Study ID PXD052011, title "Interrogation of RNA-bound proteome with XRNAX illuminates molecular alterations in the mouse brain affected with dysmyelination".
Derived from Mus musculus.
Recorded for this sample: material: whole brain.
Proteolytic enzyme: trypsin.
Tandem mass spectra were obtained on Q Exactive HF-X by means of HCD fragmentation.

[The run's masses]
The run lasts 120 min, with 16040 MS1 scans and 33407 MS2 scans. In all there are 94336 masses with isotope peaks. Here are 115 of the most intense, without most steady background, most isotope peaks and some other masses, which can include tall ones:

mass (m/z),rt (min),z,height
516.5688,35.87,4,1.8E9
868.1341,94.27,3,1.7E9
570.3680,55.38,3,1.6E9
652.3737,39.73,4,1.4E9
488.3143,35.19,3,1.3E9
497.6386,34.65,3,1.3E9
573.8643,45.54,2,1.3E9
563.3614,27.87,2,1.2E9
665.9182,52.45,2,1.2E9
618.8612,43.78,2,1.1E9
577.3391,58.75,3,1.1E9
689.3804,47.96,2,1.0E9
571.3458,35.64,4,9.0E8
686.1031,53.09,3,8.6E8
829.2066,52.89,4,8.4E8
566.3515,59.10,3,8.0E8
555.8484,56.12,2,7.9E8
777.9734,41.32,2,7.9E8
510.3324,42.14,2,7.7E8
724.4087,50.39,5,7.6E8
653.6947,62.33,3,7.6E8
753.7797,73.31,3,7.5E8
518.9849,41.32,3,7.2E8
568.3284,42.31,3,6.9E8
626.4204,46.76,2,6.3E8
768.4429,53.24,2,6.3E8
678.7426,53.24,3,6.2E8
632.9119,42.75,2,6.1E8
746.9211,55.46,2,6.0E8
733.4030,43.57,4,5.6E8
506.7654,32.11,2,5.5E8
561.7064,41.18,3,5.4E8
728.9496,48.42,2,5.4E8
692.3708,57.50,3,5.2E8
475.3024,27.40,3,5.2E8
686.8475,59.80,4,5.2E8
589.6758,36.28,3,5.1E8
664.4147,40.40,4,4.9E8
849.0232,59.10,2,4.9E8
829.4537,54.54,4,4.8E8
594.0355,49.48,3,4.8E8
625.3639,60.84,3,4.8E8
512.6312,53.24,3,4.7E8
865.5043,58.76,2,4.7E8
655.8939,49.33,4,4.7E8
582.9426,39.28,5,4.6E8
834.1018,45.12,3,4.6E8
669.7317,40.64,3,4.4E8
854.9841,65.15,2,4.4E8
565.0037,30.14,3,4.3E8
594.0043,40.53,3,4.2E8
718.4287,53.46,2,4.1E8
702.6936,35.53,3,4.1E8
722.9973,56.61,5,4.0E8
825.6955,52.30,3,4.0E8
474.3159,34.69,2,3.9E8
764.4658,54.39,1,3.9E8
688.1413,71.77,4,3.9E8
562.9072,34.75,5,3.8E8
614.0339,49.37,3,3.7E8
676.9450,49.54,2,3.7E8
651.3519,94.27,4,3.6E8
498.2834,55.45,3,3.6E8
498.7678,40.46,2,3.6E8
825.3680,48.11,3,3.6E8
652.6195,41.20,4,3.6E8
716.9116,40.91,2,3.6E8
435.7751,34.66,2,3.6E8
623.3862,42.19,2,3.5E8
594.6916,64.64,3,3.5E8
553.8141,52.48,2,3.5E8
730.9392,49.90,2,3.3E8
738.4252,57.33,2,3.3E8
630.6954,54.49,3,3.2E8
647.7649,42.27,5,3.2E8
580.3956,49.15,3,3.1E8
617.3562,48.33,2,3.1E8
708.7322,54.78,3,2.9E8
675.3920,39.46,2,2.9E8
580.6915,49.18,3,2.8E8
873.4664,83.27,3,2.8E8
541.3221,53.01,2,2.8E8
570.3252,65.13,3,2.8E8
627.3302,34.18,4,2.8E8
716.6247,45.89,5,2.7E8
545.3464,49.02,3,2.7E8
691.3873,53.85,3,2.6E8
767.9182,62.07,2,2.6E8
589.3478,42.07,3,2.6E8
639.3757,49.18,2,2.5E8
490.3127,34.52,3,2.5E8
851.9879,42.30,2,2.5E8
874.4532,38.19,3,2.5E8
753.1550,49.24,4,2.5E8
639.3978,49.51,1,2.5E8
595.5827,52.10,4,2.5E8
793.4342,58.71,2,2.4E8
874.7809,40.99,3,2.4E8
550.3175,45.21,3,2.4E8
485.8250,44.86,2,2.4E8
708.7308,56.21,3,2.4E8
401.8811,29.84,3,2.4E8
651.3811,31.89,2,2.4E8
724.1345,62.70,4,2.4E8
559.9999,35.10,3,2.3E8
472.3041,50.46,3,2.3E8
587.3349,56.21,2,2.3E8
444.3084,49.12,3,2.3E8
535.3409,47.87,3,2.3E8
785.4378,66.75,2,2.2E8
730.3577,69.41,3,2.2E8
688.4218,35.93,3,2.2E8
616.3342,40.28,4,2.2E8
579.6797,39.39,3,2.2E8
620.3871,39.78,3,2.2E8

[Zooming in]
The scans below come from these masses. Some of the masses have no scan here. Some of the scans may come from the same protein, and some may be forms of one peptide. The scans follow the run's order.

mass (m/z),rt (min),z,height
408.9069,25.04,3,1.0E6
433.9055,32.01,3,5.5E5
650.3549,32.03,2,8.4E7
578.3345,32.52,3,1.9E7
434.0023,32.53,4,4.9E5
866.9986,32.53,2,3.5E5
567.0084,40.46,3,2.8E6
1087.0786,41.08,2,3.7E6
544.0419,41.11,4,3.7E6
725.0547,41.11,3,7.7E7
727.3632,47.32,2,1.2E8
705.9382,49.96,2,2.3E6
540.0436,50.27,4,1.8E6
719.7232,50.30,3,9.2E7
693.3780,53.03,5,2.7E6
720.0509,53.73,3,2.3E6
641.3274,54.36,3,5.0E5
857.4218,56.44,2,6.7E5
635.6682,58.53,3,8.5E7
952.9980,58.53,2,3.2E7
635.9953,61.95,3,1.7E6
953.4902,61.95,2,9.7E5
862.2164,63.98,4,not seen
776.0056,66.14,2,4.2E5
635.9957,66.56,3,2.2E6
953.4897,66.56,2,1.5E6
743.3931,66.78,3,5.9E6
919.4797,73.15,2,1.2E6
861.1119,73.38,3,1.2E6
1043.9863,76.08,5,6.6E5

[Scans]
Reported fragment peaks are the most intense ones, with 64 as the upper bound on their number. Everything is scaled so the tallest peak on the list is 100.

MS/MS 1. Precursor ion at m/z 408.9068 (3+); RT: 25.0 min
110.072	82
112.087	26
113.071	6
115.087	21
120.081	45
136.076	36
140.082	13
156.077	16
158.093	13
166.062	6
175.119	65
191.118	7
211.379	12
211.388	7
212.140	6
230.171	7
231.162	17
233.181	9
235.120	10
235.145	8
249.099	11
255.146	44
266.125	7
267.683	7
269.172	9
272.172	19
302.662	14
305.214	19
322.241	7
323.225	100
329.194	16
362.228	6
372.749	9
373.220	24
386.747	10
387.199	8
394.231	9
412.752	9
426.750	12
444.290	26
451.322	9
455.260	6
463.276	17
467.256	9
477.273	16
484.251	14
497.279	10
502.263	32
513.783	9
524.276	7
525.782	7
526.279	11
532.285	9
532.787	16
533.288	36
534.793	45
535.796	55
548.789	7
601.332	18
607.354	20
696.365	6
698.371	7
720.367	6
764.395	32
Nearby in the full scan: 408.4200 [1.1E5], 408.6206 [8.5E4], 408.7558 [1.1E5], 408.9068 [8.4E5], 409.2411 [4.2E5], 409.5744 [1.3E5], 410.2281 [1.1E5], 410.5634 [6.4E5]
Fragment matches: 112.087 = Imm-R-NH3, 136.076 = Imm-Y, 158.093 = y1-NH3, 175.119 = y1, 231.162 = b1^2+, 255.146 = y2-NH3, 272.172 = y2, 305.214 = tag ion, 362.228 = b3^2+, 373.220 = y3, 426.750 = b4^2+, 477.273 = b5^2+, 484.251 = y4-H2O, 502.263 = y4, 601.332 = y5, 607.354 = b2-NH3, 764.395 = y6
Call: [TMTpro]-RYVETPR, 0.99
Protein: Neurofilament light polypeptide (Nefl, P08551)

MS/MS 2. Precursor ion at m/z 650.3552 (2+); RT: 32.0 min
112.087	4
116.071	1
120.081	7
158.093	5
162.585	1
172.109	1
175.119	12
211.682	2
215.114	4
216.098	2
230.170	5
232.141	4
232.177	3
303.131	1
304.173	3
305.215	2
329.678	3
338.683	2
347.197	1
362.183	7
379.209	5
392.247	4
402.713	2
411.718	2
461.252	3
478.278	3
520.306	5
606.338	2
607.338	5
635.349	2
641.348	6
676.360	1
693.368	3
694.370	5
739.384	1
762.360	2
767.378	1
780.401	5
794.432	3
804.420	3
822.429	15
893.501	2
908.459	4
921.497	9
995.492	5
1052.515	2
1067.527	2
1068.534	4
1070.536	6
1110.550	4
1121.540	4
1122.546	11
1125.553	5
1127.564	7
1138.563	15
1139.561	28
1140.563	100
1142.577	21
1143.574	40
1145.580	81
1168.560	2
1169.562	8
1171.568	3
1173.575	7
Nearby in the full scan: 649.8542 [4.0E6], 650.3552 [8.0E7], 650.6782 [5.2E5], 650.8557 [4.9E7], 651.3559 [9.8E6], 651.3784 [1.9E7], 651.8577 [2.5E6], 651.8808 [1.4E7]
Fragment matches: 112.087 = Imm-R-NH3, 120.081 = Imm-F, 158.093 = y1-NH3, 175.119 = y1, 215.114 = y2-NH3, 232.141 = y2, 303.131 = internal QSS, 305.215 = tag ion, 362.183 = y3-NH3, 379.209 = y3, 392.247 = b1, 461.252 = y4-NH3, 478.278 = y4, 520.306 = b2, 606.338 = y5, 607.338 = b3, 641.348 = p-H2O^2+, 676.360 = b4-H2O, 693.368 = y6, 694.370 = b4, 780.401 = y7, 794.432 = a5, 804.420 = b5-H2O, 822.429 = b5, 893.501 = a6, 908.459 = y8, 921.497 = b6
Call: [TMTpro]-SQSSQVFGR, 0.99
Protein: Neurofilament light polypeptide (Nefl, P08551)

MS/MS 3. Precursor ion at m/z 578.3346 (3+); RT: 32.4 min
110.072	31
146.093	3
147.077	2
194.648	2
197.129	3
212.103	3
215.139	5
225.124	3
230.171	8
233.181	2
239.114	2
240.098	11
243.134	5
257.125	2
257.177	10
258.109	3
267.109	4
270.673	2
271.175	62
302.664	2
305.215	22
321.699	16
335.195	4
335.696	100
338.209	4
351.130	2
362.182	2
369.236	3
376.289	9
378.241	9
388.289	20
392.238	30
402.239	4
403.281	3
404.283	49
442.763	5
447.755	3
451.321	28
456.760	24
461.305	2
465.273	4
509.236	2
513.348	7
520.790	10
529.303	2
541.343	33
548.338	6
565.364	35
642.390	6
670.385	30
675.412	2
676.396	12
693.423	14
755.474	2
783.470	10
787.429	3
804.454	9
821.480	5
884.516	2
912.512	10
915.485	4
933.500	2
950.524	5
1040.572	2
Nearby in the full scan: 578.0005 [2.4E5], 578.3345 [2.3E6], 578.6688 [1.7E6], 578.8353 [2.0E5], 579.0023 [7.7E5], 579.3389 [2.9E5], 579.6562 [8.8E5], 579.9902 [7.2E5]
Fragment matches: 110.072 = Imm-H, 215.139 = internal EL-CO, 225.124 = internal EL-H2O, 239.114 = internal HE-CO, 240.098 = internal EQ-H2O, 243.134 = internal EL, 257.125 = internal QQ, 258.109 = internal EQ, 267.109 = internal HE, 271.175 = b2^2+, 305.215 = tag ion, 335.696 = b3^2+, 376.289 = a1, 392.238 = b4^2+, 404.283 = b1, 447.755 = b5-H2O^2+, 451.321 = y1, 456.760 = b5^2+, 509.236 = internal HELE, 513.348 = a2, 520.790 = b6^2+, 541.343 = b2, 548.338 = y2-NH3, 565.364 = y2, 642.390 = a3, 670.385 = b3, 675.412 = y3-H2O, 676.396 = y3-NH3, 693.423 = y3, 755.474 = a4, 783.470 = b4, 804.454 = y4-NH3, 821.480 = y4, 884.516 = a5, 912.512 = b5, 933.500 = y5-NH3, 950.524 = y5, 1040.572 = b6
Call: [TMTpro]-VHELEQQNK[TMTpro], 0.99
Protein: Neurofilament light polypeptide (Nefl, P08551)

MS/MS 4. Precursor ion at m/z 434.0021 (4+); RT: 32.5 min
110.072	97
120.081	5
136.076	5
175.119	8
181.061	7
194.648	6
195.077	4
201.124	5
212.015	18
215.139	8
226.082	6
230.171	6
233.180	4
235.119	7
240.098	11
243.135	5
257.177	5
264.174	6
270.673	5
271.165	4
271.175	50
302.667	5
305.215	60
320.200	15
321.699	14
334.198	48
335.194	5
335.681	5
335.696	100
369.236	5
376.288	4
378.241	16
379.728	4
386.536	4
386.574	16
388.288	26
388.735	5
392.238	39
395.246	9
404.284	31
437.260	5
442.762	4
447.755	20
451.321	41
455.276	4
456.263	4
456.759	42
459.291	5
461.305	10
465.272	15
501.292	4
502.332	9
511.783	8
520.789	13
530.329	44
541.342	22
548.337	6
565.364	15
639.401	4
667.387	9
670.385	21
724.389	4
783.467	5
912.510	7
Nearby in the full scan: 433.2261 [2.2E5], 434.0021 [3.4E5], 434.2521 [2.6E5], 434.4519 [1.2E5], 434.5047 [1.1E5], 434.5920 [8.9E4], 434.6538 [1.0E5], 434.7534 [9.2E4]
The same neutral mass as scan 3, in a different charge state and at about the same time. Recurring here: that scan's b3^2+, b4, b4^2+, b5, b5^2+, b6^2+, y1 and y2.
Fragment matches: 110.072 = Imm-H, 215.139 = internal EL-CO, 243.135 = internal EL, 271.175 = b2^2+, 305.215 = tag ion, 335.696 = b3^2+, 376.288 = a1, 392.238 = b4^2+, 404.284 = b1, 447.755 = b5-H2O^2+, 451.321 = y1, 456.759 = b5^2+, 511.783 = b6-H2O^2+, 520.789 = b6^2+, 541.342 = b2, 548.337 = y2-NH3, 565.364 = y2, 670.385 = b3, 783.467 = b4, 912.510 = b5
Call: [TMTpro]-VHELEQQNK[TMTpro], 0.99
Protein: Neurofilament light polypeptide (Nefl, P08551)

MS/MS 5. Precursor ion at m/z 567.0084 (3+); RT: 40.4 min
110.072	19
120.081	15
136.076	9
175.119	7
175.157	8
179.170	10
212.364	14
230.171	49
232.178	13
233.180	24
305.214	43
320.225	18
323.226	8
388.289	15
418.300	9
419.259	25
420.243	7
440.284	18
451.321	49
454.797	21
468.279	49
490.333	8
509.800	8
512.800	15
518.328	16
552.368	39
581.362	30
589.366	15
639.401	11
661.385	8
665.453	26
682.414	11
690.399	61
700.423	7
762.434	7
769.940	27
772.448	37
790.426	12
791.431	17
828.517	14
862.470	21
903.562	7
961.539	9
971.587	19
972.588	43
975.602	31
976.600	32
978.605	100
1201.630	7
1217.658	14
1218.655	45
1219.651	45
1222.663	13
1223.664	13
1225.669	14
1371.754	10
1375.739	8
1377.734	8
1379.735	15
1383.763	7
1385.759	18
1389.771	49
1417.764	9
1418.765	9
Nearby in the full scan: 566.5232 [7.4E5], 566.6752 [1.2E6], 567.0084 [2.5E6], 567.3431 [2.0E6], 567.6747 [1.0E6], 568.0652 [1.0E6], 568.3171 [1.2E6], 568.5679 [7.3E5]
Fragment matches: 305.214 = tag ion, 418.300 = b1, 451.321 = y1, 454.797 = y5^2+, 552.368 = y2, 639.401 = y3, 661.385 = b3, 762.434 = a4, 790.426 = b4, 791.431 = b4 isotope
Call: [TMTpro]-LENELRSTK[TMTpro] with an M+1 precursor, 0.85; or none of these, 0.15
Protein: Neurofilament light polypeptide (Nefl, P08551)

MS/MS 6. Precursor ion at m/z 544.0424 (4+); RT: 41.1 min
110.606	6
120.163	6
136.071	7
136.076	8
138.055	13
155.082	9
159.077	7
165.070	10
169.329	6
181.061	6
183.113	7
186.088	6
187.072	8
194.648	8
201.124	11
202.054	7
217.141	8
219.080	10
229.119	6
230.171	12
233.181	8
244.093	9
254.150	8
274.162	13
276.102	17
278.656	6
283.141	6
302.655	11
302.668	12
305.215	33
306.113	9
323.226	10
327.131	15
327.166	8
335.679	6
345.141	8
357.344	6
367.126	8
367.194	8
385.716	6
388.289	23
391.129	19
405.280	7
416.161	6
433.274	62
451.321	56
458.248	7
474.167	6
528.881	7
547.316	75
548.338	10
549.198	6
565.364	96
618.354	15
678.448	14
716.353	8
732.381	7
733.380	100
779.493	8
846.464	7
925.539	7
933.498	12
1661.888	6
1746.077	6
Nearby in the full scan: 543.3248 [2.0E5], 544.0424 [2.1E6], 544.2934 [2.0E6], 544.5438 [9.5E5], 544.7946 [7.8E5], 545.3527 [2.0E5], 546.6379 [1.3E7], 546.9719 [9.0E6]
Fragment matches: 159.077 = internal SA, 183.113 = internal IS-H2O, 186.088 = internal NA, 187.072 = internal AD, 201.124 = internal IS, 219.080 = internal AM[Oxidation], 229.119 = internal DI, 244.093 = internal QD, 276.102 = internal M[Oxidation]Q, 305.215 = tag ion, 306.113 = internal SAM[Oxidation], 327.131 = internal QDT-H2O, 345.141 = internal QDT, 391.129 = internal M[Oxidation]QD, 405.280 = a1, 433.274 = b1, 451.321 = y1, 547.316 = b2, 548.338 = y2-NH3, 565.364 = y2, 618.354 = b3, 678.448 = y3, 716.353 = b4-NH3, 733.380 = b4, 779.493 = y4, 846.464 = b5, 933.498 = b6
Call: [TMTpro]-QNADISAM[Oxidation]QDTINK[TMTpro], 0.99
Protein: Neurofilament light polypeptide (Nefl, P08551)

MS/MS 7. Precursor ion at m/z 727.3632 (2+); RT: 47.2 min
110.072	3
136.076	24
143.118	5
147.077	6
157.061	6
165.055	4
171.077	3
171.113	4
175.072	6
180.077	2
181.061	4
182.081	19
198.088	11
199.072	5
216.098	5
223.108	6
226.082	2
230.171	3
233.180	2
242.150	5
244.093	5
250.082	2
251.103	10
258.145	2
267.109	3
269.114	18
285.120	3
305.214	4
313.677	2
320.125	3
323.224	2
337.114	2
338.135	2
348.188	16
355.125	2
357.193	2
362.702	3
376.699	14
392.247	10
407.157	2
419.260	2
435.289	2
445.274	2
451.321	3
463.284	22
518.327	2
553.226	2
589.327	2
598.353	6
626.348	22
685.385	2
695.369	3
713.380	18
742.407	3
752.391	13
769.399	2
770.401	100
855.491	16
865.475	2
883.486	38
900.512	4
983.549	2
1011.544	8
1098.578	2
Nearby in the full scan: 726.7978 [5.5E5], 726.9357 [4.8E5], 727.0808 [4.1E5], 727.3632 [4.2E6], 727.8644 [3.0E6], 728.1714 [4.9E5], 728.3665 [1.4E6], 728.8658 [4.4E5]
Fragment matches: 136.076 = Imm-Y, 143.118 = internal GL-CO, 147.077 = internal SS-CO, 157.061 = internal SS-H2O, 171.113 = internal GL, 175.072 = internal SS, 182.081 = y1, 198.088 = internal QS-H2O, 216.098 = internal QS, 242.150 = internal LQ, 251.103 = y2-H2O, 258.145 = internal SGL, 269.114 = y2, 305.214 = tag ion, 338.135 = y3-H2O, 392.247 = b1, 435.289 = a2, 445.274 = b2-H2O, 463.284 = b2, 553.226 = y5-H2O, 598.353 = a3, 626.348 = b3, 685.385 = a4, 695.369 = b4-H2O, 713.380 = b4, 742.407 = a5, 752.391 = b5-H2O, 770.401 = b5, 855.491 = a6, 865.475 = b6-H2O, 883.486 = b6, 983.549 = a7, 1011.544 = b7, 1098.578 = b8
Call: [TMTpro]-SAYSGLQSSSY, 0.99
Protein: Neurofilament light polypeptide (Nefl, P08551)

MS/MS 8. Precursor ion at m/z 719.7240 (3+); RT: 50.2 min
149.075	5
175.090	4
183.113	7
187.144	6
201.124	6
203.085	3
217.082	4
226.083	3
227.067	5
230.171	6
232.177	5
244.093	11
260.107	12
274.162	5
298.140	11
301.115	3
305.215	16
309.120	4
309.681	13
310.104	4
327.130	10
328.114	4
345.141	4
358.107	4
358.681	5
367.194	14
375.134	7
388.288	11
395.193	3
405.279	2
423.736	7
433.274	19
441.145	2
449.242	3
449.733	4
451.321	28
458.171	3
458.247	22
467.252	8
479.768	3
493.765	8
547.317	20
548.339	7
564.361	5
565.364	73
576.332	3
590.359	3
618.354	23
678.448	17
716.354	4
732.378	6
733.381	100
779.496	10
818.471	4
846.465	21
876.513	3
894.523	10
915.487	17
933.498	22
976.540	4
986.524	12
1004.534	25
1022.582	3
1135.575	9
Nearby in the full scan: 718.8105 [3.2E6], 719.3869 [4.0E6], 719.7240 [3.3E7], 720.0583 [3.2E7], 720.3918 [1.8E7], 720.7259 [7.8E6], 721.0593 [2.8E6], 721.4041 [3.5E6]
Compared with scan 6, the neutral mass is about 15.99 Da lighter. Shared peaks include scan 6's b3, b4, b5, b6, y1, y2, y3 and y4.
Fragment matches: 175.090 = internal AM-CO, 183.113 = internal IS-H2O, 201.124 = internal IS, 203.085 = internal AM, 217.082 = internal DT, 244.093 = internal QD, 260.107 = internal MQ, 301.115 = internal NAD, 305.215 = tag ion, 327.130 = internal QDT-H2O, 345.141 = internal QDT, 375.134 = internal MQD, 405.279 = a1, 433.274 = b1, 451.321 = y1, 547.317 = b2, 548.339 = y2-NH3, 565.364 = y2, 590.359 = a3, 618.354 = b3, 678.448 = y3, 716.354 = b4-NH3, 733.381 = b4, 779.496 = y4, 818.471 = a5, 846.465 = b5, 876.513 = y5-H2O, 894.523 = y5, 915.487 = b6-H2O, 933.498 = b6, 976.540 = a7, 986.524 = b7-H2O, 1004.534 = b7, 1022.582 = y6, 1135.575 = b8
Call: [TMTpro]-QNADISAMQDTINK[TMTpro], 0.99
Protein: Neurofilament light polypeptide (Nefl, P08551)

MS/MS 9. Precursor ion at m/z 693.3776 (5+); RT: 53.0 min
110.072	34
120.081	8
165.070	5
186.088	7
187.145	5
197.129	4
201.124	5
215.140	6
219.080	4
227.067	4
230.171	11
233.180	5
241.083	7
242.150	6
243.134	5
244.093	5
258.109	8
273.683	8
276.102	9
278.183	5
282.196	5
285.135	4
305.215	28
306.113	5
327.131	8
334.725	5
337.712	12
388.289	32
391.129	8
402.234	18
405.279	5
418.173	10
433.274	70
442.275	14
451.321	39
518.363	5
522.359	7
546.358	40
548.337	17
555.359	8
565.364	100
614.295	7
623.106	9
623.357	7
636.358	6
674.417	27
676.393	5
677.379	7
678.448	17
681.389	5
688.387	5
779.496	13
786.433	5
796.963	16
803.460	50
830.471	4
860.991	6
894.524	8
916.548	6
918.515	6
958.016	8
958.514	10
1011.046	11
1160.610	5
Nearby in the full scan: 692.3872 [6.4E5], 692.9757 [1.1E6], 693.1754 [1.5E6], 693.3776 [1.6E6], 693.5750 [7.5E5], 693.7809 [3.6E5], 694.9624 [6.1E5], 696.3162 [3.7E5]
Fragment matches: 186.088 = internal NA, 187.145 = internal TI-CO, 197.129 = internal TI-H2O, 201.124 = internal IS, 215.140 = internal TI, 219.080 = internal AM[Oxidation], 242.150 = internal LQ, 243.134 = internal EL, 244.093 = internal QD, 258.109 = internal QE, 276.102 = internal M[Oxidation]Q, 305.215 = tag ion, 306.113 = internal SAM[Oxidation], 391.129 = internal M[Oxidation]QD, 405.279 = a1, 433.274 = b1, 451.321 = y1, 518.363 = a2, 546.358 = b2, 548.337 = y2-NH3, 565.364 = y2, 674.417 = b3, 676.393 = internal DK[TMTpro]Q, 677.379 = internal EDK[TMTpro], 678.448 = y3, 779.496 = y4, 786.433 = b4-NH3, 796.963 = b8^2+, 803.460 = b4, 860.991 = b9^2+, 894.524 = y5, 916.548 = b5, 1011.046 = b12^2+, 1160.610 = b7
Call: [TMTpro]-QLQELEDK[TMTpro]QNADISAM[Oxidation]QDTINK[TMTpro] with an M+2 precursor, 0.95
Protein: Neurofilament light polypeptide (Nefl, P08551)

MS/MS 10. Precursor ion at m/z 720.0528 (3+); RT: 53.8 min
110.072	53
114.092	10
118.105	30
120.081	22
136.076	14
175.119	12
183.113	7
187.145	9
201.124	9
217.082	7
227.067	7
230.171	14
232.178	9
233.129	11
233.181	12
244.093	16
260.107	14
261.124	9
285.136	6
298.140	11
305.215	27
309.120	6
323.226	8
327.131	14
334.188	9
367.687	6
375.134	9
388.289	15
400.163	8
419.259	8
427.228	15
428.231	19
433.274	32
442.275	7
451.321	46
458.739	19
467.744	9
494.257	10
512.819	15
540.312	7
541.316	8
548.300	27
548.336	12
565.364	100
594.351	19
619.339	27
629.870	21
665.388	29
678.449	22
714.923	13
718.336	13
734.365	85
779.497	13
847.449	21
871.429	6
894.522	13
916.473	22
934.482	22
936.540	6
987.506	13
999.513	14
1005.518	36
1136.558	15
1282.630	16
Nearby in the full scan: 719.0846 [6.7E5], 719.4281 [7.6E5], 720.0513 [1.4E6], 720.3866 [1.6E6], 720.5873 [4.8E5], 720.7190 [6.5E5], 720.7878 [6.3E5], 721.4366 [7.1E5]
Compared with scan 8, this peptide measures about 0.99 Da heavier. Recurring here: that scan's b1, y1, y2, y3, y4 and y5. Shifted by that mass: scan 8's b2 to 548.300, b3 to 619.339, b4 to 734.365, b5 to 847.449, b6 to 934.482.
Fragment matches: 183.113 = internal IS-H2O, 201.124 = internal IS, 217.082 = internal DT, 244.093 = internal QD, 260.107 = internal MQ, 305.215 = tag ion, 375.134 = internal MQD, 433.274 = b1, 451.321 = y1, 548.300 = b2, 548.336 = y2-NH3, 565.364 = y2, 619.339 = b3, 678.449 = y3, 734.365 = b4, 779.497 = y4, 847.449 = b5, 894.522 = y5, 916.473 = b6-H2O, 934.482 = b6, 987.506 = b7-H2O, 1005.518 = b7, 1136.558 = b8
Call: [TMTpro]-QN[Deamidated]ADISAMQDTINK[TMTpro], 0.98
Protein: Neurofilament light polypeptide (Nefl, P08551)

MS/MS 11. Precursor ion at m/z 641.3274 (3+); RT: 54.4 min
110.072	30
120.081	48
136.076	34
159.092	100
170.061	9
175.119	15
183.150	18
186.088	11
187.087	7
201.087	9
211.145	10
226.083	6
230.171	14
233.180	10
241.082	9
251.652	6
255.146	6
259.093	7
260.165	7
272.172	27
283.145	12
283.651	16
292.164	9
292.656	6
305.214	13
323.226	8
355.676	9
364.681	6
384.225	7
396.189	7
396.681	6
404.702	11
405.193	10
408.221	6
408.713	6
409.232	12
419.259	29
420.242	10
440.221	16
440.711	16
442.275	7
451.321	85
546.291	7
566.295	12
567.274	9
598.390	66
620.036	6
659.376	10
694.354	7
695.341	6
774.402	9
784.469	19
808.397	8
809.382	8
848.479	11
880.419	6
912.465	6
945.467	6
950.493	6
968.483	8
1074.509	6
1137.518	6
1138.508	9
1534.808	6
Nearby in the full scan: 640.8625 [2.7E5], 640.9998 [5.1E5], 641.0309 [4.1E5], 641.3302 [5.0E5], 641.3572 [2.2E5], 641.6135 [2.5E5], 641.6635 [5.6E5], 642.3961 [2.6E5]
Fragment matches: 120.081 = Imm-F, 159.092 = Imm-W, 201.087 = internal AE, 241.082 = internal EE-H2O, 259.093 = internal EE, 305.214 = tag ion, 384.225 = y3-NH3^2+, 419.259 = b1, 451.321 = y1, 566.295 = b2, 598.390 = y2, 694.354 = b3, 784.469 = y3, 809.382 = b4, 880.419 = b5, 945.467 = b6-CH4SO, 1074.509 = b7-CH4SO, 1138.508 = b7
Call: [TMTpro]-NM[Oxidation]QN[Deamidated]AEEWFK[TMTpro], 0.75; or [TMTpro]-NM[Oxidation]Q[Deamidated]NAEEWFK[TMTpro], 0.20
Protein: Neurofilament light polypeptide (Nefl, P08551)

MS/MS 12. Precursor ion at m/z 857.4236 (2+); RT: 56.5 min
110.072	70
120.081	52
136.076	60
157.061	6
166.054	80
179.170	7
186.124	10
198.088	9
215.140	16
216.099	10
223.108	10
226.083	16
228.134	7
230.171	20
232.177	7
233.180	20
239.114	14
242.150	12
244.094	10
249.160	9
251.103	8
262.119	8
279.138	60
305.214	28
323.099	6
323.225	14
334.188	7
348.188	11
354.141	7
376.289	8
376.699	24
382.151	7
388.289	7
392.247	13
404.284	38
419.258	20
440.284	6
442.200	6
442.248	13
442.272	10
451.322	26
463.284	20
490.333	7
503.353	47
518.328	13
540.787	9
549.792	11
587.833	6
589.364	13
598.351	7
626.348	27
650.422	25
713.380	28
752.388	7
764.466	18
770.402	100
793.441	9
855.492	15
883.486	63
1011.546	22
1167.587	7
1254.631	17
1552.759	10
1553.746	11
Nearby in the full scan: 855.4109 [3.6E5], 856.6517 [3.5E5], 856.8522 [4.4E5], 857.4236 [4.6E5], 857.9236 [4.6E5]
Compared with scan 7, the neutral mass is about 260.12 Da heavier. Recurring here: scan 7's b1, b2, b3, b4, b5, b6 and b7. Shifted by that mass: that scan's y1 to 442.200 (y3 here).
Fragment matches: 136.076 = Imm-Y, 166.054 = y1, 198.088 = internal QS-H2O, 215.140 = y2-CH4SO, 216.099 = internal QS, 223.108 = internal YS-CO, 242.150 = internal LQ, 251.103 = internal YS, 279.138 = y2, 305.214 = tag ion, 392.247 = b1, 442.200 = y3, 463.284 = b2, 598.351 = a3, 626.348 = b3, 713.380 = b4, 752.388 = b5-H2O, 770.402 = b5, 855.492 = a6, 883.486 = b6, 1011.546 = b7, 1254.631 = b10-H2O
Call: [TMTpro]-SAYSGLQSSSYLM[Oxidation], 0.99
Protein: Neurofilament light polypeptide (Nefl, P08551)

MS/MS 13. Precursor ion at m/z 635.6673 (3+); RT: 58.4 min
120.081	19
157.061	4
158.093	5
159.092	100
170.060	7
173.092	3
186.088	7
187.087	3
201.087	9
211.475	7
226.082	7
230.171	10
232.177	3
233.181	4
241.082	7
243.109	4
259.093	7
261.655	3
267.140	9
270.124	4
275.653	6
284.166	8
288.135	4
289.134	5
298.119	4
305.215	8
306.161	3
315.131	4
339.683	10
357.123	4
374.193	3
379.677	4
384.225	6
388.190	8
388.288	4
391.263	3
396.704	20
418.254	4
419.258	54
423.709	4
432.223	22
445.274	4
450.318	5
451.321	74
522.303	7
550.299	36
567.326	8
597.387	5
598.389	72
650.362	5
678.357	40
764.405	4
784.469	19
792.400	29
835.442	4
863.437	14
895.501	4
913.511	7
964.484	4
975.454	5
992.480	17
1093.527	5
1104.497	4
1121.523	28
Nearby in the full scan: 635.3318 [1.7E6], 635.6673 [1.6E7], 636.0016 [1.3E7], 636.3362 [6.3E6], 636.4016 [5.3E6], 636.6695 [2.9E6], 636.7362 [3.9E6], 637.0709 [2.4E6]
Fragment matches: 120.081 = Imm-F, 158.093 = internal NA-CO, 159.092 = Imm-W, 173.092 = internal AE-CO, 186.088 = internal NA, 201.087 = internal AE, 241.082 = internal EE-H2O, 243.109 = internal QN, 259.093 = internal EE, 305.215 = tag ion, 315.131 = internal NAE, 384.225 = y3-NH3^2+, 391.263 = a1, 419.258 = b1, 451.321 = y1, 522.303 = a2, 550.299 = b2, 598.389 = y2, 650.362 = a3, 678.357 = b3, 764.405 = a4, 784.469 = y3, 792.400 = b4, 835.442 = a5, 863.437 = b5, 895.501 = y4-H2O, 913.511 = y4, 964.484 = a6, 975.454 = b6-NH3, 992.480 = b6, 1093.527 = a7, 1104.497 = b7-NH3, 1121.523 = b7
Call: [TMTpro]-NMQNAEEWFK[TMTpro], 0.99
Protein: Neurofilament light polypeptide (Nefl, P08551)

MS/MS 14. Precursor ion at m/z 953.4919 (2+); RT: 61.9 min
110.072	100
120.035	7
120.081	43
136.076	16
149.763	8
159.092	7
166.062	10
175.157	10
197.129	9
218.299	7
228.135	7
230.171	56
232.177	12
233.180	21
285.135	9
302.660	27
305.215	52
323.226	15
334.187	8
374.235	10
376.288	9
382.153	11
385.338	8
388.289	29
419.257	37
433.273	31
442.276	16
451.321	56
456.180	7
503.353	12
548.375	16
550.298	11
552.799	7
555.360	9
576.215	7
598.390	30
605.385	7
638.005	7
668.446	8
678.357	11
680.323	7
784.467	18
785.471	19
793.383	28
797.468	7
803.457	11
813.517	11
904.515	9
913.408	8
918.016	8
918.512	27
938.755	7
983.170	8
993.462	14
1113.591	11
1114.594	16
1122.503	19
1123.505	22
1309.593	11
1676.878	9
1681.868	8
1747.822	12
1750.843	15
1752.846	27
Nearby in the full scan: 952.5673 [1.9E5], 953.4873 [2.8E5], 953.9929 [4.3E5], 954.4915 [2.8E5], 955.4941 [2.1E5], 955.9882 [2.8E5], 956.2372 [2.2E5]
Against scan 13, the neutral mass is about 0.99 Da heavier. Recurring here: scan 13's b1, b2, b3, y1, y2 and y3. Shifted by that mass: that scan's b4 to 793.383, b6 to 993.462, b7 to 1122.503.
Fragment matches: 120.081 = Imm-F, 159.092 = Imm-W, 305.215 = tag ion, 419.257 = b1, 451.321 = y1, 550.298 = b2, 598.390 = y2, 678.357 = b3, 784.467 = y3, 793.383 = b4, 993.462 = b6, 1113.591 = y6, 1122.503 = b7, 1123.505 = b7 isotope
Call: [TMTpro]-NMQN[Deamidated]AEEWFK[TMTpro], 0.98
Protein: Neurofilament light polypeptide (Nefl, P08551)

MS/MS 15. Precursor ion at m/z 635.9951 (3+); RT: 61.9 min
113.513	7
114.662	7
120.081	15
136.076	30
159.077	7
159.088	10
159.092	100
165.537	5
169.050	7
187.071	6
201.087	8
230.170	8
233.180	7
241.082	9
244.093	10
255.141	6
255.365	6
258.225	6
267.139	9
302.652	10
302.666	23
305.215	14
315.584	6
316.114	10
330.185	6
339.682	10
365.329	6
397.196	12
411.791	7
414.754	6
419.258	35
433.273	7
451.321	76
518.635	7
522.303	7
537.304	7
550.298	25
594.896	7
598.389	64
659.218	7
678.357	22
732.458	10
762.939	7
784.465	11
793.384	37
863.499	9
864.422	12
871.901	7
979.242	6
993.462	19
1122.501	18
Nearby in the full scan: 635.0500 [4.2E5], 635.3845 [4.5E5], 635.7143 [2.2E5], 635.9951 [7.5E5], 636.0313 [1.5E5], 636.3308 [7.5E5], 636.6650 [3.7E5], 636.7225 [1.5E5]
Same neutral mass as scan 14, at another charge and at about the same time. Shared peaks include scan 14's b2, b3, b4, b6, b7, y1, y2 and y3.
Fragment matches: 120.081 = Imm-F, 159.077 = internal N[Deamidated]A-CO, 159.092 = Imm-W, 187.071 = internal N[Deamidated]A, 201.087 = internal AE, 244.093 = internal QN[Deamidated], 305.215 = tag ion, 316.114 = internal N[Deamidated]AE, 419.258 = b1, 451.321 = y1, 522.303 = a2, 550.298 = b2, 598.389 = y2, 678.357 = b3, 784.465 = y3, 793.384 = b4, 864.422 = b5, 993.462 = b6, 1122.501 = b7
Call: [TMTpro]-NMQN[Deamidated]AEEWFK[TMTpro], 0.99
Protein: Neurofilament light polypeptide (Nefl, P08551)

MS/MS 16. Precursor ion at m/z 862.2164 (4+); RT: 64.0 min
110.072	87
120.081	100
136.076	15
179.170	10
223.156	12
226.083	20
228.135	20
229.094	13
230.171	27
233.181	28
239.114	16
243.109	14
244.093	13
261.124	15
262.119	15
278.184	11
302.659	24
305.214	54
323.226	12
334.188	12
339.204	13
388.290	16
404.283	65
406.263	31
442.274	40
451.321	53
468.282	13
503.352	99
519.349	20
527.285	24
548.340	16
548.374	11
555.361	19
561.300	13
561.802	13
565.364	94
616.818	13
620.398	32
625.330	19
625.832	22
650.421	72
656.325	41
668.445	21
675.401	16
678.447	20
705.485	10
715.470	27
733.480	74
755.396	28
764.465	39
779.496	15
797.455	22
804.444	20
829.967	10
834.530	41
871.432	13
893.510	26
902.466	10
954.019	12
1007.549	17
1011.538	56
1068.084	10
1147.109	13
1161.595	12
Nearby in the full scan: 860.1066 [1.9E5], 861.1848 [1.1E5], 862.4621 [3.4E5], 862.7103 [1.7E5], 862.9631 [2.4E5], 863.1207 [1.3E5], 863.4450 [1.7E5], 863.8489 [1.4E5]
Relative to scan 10, the neutral mass is about 1287.70 Da heavier. Recurring here: that scan's y1, y2, y3 and y4.
Fragment matches: 305.214 = tag ion, 406.263 = a1, 451.321 = y1, 519.349 = a2, 548.340 = y2-NH3, 565.364 = y2, 675.401 = b3, 678.447 = y3, 779.496 = y4, 797.455 = b8^2+, 804.444 = b4, 954.019 = b11^2+, 1011.538 = b12^2+, 1068.084 = b13^2+, 1147.109 = b15^2+, 1161.595 = b7
Call: [TMTpro]-Q[Deamidated]LQELEDK[TMTpro]QNADISAMQDTINK[TMTpro], 0.75; or [TMTpro]-QLQ[Deamidated]ELEDK[TMTpro]QNADISAMQDTINK[TMTpro], 0.25
Protein: Neurofilament light polypeptide (Nefl, P08551)

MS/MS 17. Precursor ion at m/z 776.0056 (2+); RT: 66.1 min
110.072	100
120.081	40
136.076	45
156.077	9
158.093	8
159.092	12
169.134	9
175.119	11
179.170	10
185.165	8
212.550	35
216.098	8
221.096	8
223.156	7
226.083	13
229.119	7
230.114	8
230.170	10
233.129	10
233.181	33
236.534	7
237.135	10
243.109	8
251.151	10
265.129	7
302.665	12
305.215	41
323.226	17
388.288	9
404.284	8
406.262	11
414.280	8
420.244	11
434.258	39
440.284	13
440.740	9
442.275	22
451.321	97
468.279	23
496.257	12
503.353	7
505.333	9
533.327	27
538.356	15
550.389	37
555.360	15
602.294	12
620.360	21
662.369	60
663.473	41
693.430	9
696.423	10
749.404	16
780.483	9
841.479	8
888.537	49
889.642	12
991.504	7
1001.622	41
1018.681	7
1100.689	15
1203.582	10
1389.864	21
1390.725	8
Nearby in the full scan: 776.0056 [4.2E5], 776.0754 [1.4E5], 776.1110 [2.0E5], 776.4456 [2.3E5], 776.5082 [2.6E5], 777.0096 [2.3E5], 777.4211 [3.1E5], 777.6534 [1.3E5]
Fragment matches: 305.215 = tag ion, 406.262 = a1, 434.258 = b1, 451.321 = y1, 505.333 = a2, 533.327 = b2, 550.389 = y2, 662.369 = b3, 663.473 = y3, 888.537 = b5, 889.642 = y5, 1001.622 = b6, 1018.681 = y6, 1100.689 = b7
Call: [TMTpro]-EVELILVK[TMTpro], 0.99
Protein: Sodium-dependent dopamine transporter (Slc6a3, Q61327)

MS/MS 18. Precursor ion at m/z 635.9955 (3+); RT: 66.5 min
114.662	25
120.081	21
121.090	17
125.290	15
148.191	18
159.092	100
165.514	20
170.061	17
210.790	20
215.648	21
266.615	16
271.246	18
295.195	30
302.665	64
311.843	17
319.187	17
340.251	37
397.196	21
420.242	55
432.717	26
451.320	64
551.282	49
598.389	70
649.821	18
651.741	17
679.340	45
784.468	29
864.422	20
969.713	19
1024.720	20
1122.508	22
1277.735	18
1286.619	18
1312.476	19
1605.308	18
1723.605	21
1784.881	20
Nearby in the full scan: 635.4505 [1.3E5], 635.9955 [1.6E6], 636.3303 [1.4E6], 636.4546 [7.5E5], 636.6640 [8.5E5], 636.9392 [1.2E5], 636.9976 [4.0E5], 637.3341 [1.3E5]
Same precursor as scan 15, but 5 min later. A modification may sit on another residue here, which would move the fragments between the two sites. The peaks in common include scan 15's b5, b7, y1, y2 and y3.
Fragment matches: 120.081 = Imm-F, 159.092 = Imm-W, 420.242 = b1, 451.320 = y1, 551.282 = b2, 598.389 = y2, 679.340 = b3, 784.468 = y3, 864.422 = b5, 1122.508 = b7
Call: [TMTpro]-N[Deamidated]MQNAEEWFK[TMTpro], 0.99
Protein: Neurofilament light polypeptide (Nefl, P08551)

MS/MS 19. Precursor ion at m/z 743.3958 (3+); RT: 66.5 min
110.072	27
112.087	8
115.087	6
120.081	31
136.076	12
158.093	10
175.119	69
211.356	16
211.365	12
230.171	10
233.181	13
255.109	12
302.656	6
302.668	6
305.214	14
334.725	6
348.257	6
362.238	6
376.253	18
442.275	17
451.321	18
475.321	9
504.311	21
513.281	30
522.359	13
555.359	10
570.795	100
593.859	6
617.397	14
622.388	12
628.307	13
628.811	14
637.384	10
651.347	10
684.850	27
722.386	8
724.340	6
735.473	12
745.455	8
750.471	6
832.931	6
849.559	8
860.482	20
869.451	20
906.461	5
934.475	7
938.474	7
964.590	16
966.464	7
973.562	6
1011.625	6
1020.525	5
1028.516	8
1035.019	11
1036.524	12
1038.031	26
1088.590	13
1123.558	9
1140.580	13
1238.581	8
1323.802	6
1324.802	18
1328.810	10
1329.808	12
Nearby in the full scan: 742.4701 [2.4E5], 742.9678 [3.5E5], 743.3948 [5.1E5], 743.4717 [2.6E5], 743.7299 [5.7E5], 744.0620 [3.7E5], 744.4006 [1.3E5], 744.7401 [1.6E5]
Fragment matches: 112.087 = Imm-R-NH3, 120.081 = Imm-F, 158.093 = y1-NH3, 175.119 = y1, 305.214 = tag ion, 348.257 = a1, 376.253 = b1, 504.311 = b2, 513.281 = y8^2+, 570.795 = y9^2+, 617.397 = b3, 628.307 = y10^2+, 628.811 = y10^2+ isotope, 651.347 = y5, 684.850 = y11^2+, 722.386 = y6, 745.455 = b4, 832.931 = b12^2+, 860.482 = b5, 869.451 = y7, 906.461 = b13^2+, 973.562 = b6, 1088.590 = b7, 1123.558 = y9-NH3, 1140.580 = y9, 1238.581 = y10-NH3
Call: [TMTpro]-AQLQDLN[Deamidated]DRFASFIER, 0.99
Protein: Neurofilament light polypeptide (Nefl, P08551)

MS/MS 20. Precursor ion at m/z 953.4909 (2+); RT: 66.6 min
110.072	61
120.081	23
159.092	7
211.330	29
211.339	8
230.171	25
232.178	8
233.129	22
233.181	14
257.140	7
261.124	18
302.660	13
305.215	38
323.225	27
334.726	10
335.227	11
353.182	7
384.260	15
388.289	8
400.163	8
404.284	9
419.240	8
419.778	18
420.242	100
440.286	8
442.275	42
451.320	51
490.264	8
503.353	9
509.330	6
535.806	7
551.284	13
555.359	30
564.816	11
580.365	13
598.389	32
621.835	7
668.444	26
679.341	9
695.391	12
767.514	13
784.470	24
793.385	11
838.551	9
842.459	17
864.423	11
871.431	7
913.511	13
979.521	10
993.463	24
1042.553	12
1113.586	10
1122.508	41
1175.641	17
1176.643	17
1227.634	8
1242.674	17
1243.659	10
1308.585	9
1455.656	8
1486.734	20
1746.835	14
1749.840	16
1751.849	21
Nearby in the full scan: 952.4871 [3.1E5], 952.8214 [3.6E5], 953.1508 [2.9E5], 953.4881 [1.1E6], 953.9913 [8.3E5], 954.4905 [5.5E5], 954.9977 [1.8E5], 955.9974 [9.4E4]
The same precursor as scan 14, but 5 min later. A modification may sit on another residue here, which would move the fragments between the two sites. The peaks in common include that scan's b4, b6, b7, y1, y2, y3 and y6.
Fragment matches: 120.081 = Imm-F, 159.092 = Imm-W, 305.215 = tag ion, 420.242 = b1, 451.320 = y1, 551.284 = b2, 598.389 = y2, 679.341 = b3, 784.470 = y3, 793.385 = b4, 864.423 = b5, 913.511 = y4, 993.463 = b6, 1042.553 = y5, 1113.586 = y6, 1122.508 = b7, 1227.634 = y7, 1308.585 = b8, 1455.656 = b9, 1486.734 = y9
Call: [TMTpro]-N[Deamidated]MQNAEEWFK[TMTpro], 0.99
Protein: Neurofilament light polypeptide (Nefl, P08551)

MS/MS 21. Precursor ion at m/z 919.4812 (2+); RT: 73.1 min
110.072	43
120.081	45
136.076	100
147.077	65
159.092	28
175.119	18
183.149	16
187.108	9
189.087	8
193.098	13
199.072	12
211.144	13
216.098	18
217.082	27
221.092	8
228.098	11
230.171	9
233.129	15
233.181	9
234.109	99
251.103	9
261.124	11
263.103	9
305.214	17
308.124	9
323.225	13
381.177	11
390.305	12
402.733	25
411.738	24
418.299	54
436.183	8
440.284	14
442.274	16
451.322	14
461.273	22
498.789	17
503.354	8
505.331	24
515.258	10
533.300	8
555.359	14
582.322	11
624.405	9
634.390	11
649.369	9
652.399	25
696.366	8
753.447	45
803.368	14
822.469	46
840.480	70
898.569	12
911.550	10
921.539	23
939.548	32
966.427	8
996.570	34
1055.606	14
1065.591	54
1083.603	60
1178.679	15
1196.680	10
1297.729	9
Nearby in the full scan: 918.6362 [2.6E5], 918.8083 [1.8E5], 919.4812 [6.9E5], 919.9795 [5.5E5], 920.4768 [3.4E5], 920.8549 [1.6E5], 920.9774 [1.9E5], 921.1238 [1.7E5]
Fragment matches: 120.081 = Imm-F, 136.076 = Imm-Y, 147.077 = y1, 187.108 = internal SV, 189.087 = internal TS, 193.098 = internal GY-CO, 216.098 = y2-H2O, 217.082 = y2-NH3, 221.092 = internal GY, 234.109 = y2, 251.103 = internal YS, 305.214 = tag ion, 308.124 = internal SGY, 390.305 = a1, 418.299 = b1, 436.183 = y4-H2O, 505.331 = b2, 624.405 = a3, 634.390 = b3-H2O, 652.399 = b3, 753.447 = b4, 822.469 = b5-H2O, 840.480 = b5, 911.550 = a6, 921.539 = b6-H2O, 939.548 = b6, 996.570 = b7, 1055.606 = a8, 1065.591 = b8-H2O, 1083.603 = b8, 1178.679 = b9-H2O, 1196.680 = b9, 1297.729 = b10
Call: [TMTpro]-LSFTSVGSITSGYSQ, 0.99
Protein: Neurofilament light polypeptide (Nefl, P08551)

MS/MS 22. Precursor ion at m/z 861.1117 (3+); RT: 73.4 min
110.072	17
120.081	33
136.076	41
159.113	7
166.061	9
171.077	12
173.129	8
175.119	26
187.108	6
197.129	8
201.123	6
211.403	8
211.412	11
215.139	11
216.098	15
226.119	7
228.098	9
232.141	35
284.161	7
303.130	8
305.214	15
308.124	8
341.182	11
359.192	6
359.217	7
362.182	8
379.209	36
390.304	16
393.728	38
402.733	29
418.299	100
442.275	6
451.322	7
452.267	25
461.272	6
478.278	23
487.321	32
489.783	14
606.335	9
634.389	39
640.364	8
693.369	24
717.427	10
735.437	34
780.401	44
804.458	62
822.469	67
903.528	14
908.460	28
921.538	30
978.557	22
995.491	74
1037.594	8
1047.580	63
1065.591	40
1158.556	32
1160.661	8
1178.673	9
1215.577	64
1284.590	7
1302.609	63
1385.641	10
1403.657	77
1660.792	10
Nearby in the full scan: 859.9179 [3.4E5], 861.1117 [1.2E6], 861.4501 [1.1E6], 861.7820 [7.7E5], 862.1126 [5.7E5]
Relative to scan 2, this peptide measures about 1281.62 Da heavier. The peaks in common include that scan's y1, y2, y3, y4, y5, y6, y7 and y8.
Fragment matches: 120.081 = Imm-F, 136.076 = Imm-Y, 159.113 = internal SV-CO, 173.129 = internal SI-CO, 175.119 = y1, 187.108 = internal SV, 197.129 = internal IT-H2O, 201.123 = internal SI, 215.139 = internal IT, 216.098 = internal SQ, 232.141 = y2, 303.130 = internal SQS, 305.214 = tag ion, 308.124 = internal SGY, 359.192 = internal GSIT, 362.182 = y3-NH3, 379.209 = y3, 390.304 = a1, 418.299 = b1, 478.278 = y4, 487.321 = b2, 606.335 = y5, 634.389 = b3, 693.369 = y6, 717.427 = b4-H2O, 735.437 = b4, 780.401 = y7, 804.458 = b5-H2O, 822.469 = b5, 903.528 = b6-H2O, 908.460 = y8, 921.538 = b6, 978.557 = b7, 995.491 = y9, 1037.594 = a8, 1047.580 = b8-H2O, 1065.591 = b8, 1158.556 = y10, 1160.661 = b9-H2O, 1178.673 = b9, 1215.577 = y11, 1284.590 = y12-H2O, 1302.609 = y12, 1385.641 = y13-H2O, 1403.657 = y13, 1660.792 = y16
Call: [TMTpro]-LS[Dehydrated]FTSVGSITSGYSQSSQVFGR, 0.90
Protein: Neurofilament light polypeptide (Nefl, P08551)

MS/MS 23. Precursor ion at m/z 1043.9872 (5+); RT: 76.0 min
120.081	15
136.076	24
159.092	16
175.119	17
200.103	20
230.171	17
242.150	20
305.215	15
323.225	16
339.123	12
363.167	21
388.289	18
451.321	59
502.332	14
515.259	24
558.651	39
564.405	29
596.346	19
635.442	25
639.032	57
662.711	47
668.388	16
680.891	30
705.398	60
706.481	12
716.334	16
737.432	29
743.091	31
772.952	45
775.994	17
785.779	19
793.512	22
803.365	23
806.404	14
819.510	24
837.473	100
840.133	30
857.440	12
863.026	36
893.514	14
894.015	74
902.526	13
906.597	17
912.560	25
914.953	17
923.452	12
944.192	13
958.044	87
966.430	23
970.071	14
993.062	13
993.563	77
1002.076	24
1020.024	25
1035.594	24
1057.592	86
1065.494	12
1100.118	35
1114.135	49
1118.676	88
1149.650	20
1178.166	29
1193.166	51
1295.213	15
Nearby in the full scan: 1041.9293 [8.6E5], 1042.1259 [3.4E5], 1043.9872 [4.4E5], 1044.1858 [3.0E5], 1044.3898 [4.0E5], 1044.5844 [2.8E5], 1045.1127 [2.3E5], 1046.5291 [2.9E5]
Fragment matches: 136.076 = Imm-Y, 200.103 = internal QA, 242.150 = internal LQ, 305.215 = tag ion, 363.167 = internal QYA, 451.321 = y1, 558.651 = b9^3+, 564.405 = y2, 596.346 = b10^3+, 635.442 = y3, 639.032 = b11^3+, 662.711 = b12^3+, 680.891 = b6^2+, 705.398 = b13^3+, 706.481 = y4, 737.432 = b7^2+, 743.091 = b14^3+, 772.952 = b8^2+, 775.994 = y9^2+, 785.779 = b15^3+, 793.512 = y5, 819.510 = y10^2+, 837.473 = b9^2+, 840.133 = b16^3+, 863.026 = y11^2+, 894.015 = b10^2+, 906.597 = y6, 912.560 = y12^2+, 944.192 = b19^3+, 958.044 = b11^2+, 970.071 = y13^2+, 993.563 = b12^2+, 1035.594 = y14^2+, 1057.592 = b13^2+, 1100.118 = y15^2+, 1114.135 = b14^2+, 1118.676 = y8, 1149.650 = y16^2+, 1178.166 = b15^2+, 1193.166 = y17^2+, 1295.213 = b17^2+
Call: [TMTpro]-K[TMTpro]VHEEEIAELQAQIQYAQISVEMDVSSK[TMTpro]PDLSAALK[TMTpro] with an M+1 precursor, 0.98
Protein: Neurofilament light polypeptide (Nefl, P08551)

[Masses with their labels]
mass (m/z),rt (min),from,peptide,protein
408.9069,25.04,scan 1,[TMTpro]-RYVETPR,Nefl
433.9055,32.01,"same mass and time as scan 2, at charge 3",[TMTpro]-SQSSQVFGR,Nefl
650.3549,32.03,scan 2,[TMTpro]-SQSSQVFGR,Nefl
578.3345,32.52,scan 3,[TMTpro]-VHELEQQNK[TMTpro],Nefl
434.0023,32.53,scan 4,[TMTpro]-VHELEQQNK[TMTpro],Nefl
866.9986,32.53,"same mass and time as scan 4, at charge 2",[TMTpro]-VHELEQQNK[TMTpro],Nefl
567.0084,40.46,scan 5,[TMTpro]-LENELRSTK[TMTpro] with an M+1 precursor,Nefl
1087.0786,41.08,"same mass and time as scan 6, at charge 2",[TMTpro]-QNADISAM[Oxidation]QDTINK[TMTpro],Nefl
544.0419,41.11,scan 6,[TMTpro]-QNADISAM[Oxidation]QDTINK[TMTpro],Nefl
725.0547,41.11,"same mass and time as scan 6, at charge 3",[TMTpro]-QNADISAM[Oxidation]QDTINK[TMTpro],Nefl
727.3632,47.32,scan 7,[TMTpro]-SAYSGLQSSSY,Nefl
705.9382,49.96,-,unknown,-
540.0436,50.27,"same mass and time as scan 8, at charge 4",[TMTpro]-QNADISAMQDTINK[TMTpro],Nefl
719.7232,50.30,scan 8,[TMTpro]-QNADISAMQDTINK[TMTpro],Nefl
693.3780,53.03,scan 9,[TMTpro]-QLQELEDK[TMTpro]QNADISAM[Oxidation]QDTINK[TMTpro] with an M+2 precursor,Nefl
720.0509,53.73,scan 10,[TMTpro]-QN[Deamidated]ADISAMQDTINK[TMTpro],Nefl
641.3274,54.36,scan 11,[TMTpro]-NM[Oxidation]QN[Deamidated]AEEWFK[TMTpro] (site uncertain),Nefl
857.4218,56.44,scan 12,[TMTpro]-SAYSGLQSSSYLM[Oxidation],Nefl
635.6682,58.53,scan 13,[TMTpro]-NMQNAEEWFK[TMTpro],Nefl
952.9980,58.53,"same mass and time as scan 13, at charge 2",[TMTpro]-NMQNAEEWFK[TMTpro],Nefl
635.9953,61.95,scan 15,[TMTpro]-NMQN[Deamidated]AEEWFK[TMTpro],Nefl
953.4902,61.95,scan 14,[TMTpro]-NMQN[Deamidated]AEEWFK[TMTpro],Nefl
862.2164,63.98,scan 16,[TMTpro]-Q[Deamidated]LQELEDK[TMTpro]QNADISAMQDTINK[TMTpro] (site uncertain),Nefl
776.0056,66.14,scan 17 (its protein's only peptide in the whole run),[TMTpro]-EVELILVK[TMTpro],Slc6a3 (rests on one peptide)
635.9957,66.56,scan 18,[TMTpro]-N[Deamidated]MQNAEEWFK[TMTpro],Nefl
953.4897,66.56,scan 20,[TMTpro]-N[Deamidated]MQNAEEWFK[TMTpro],Nefl
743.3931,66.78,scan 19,[TMTpro]-AQLQDLN[Deamidated]DRFASFIER,Nefl
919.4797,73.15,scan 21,[TMTpro]-LSFTSVGSITSGYSQ,Nefl
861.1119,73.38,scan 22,[TMTpro]-LS[Dehydrated]FTSVGSITSGYSQSSQVFGR,Nefl
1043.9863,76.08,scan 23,[TMTpro]-K[TMTpro]VHEEEIAELQAQIQYAQISVEMDVSSK[TMTpro]PDLSAALK[TMTpro] with an M+1 precursor,Nefl

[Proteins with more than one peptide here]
- Scans 1, 2, 3, 4, 5, 6, 7, 8, 9, 10, 11, 12, 13, 14, 15, 16, 18, 19, 20, 21, 22 and 23: 13 peptides of Neurofilament light polypeptide (Nefl, P08551). These scans cover residues 17-23, 92-116, 225-260, 273-282, 333-363 and 401-435 of its 543 residues.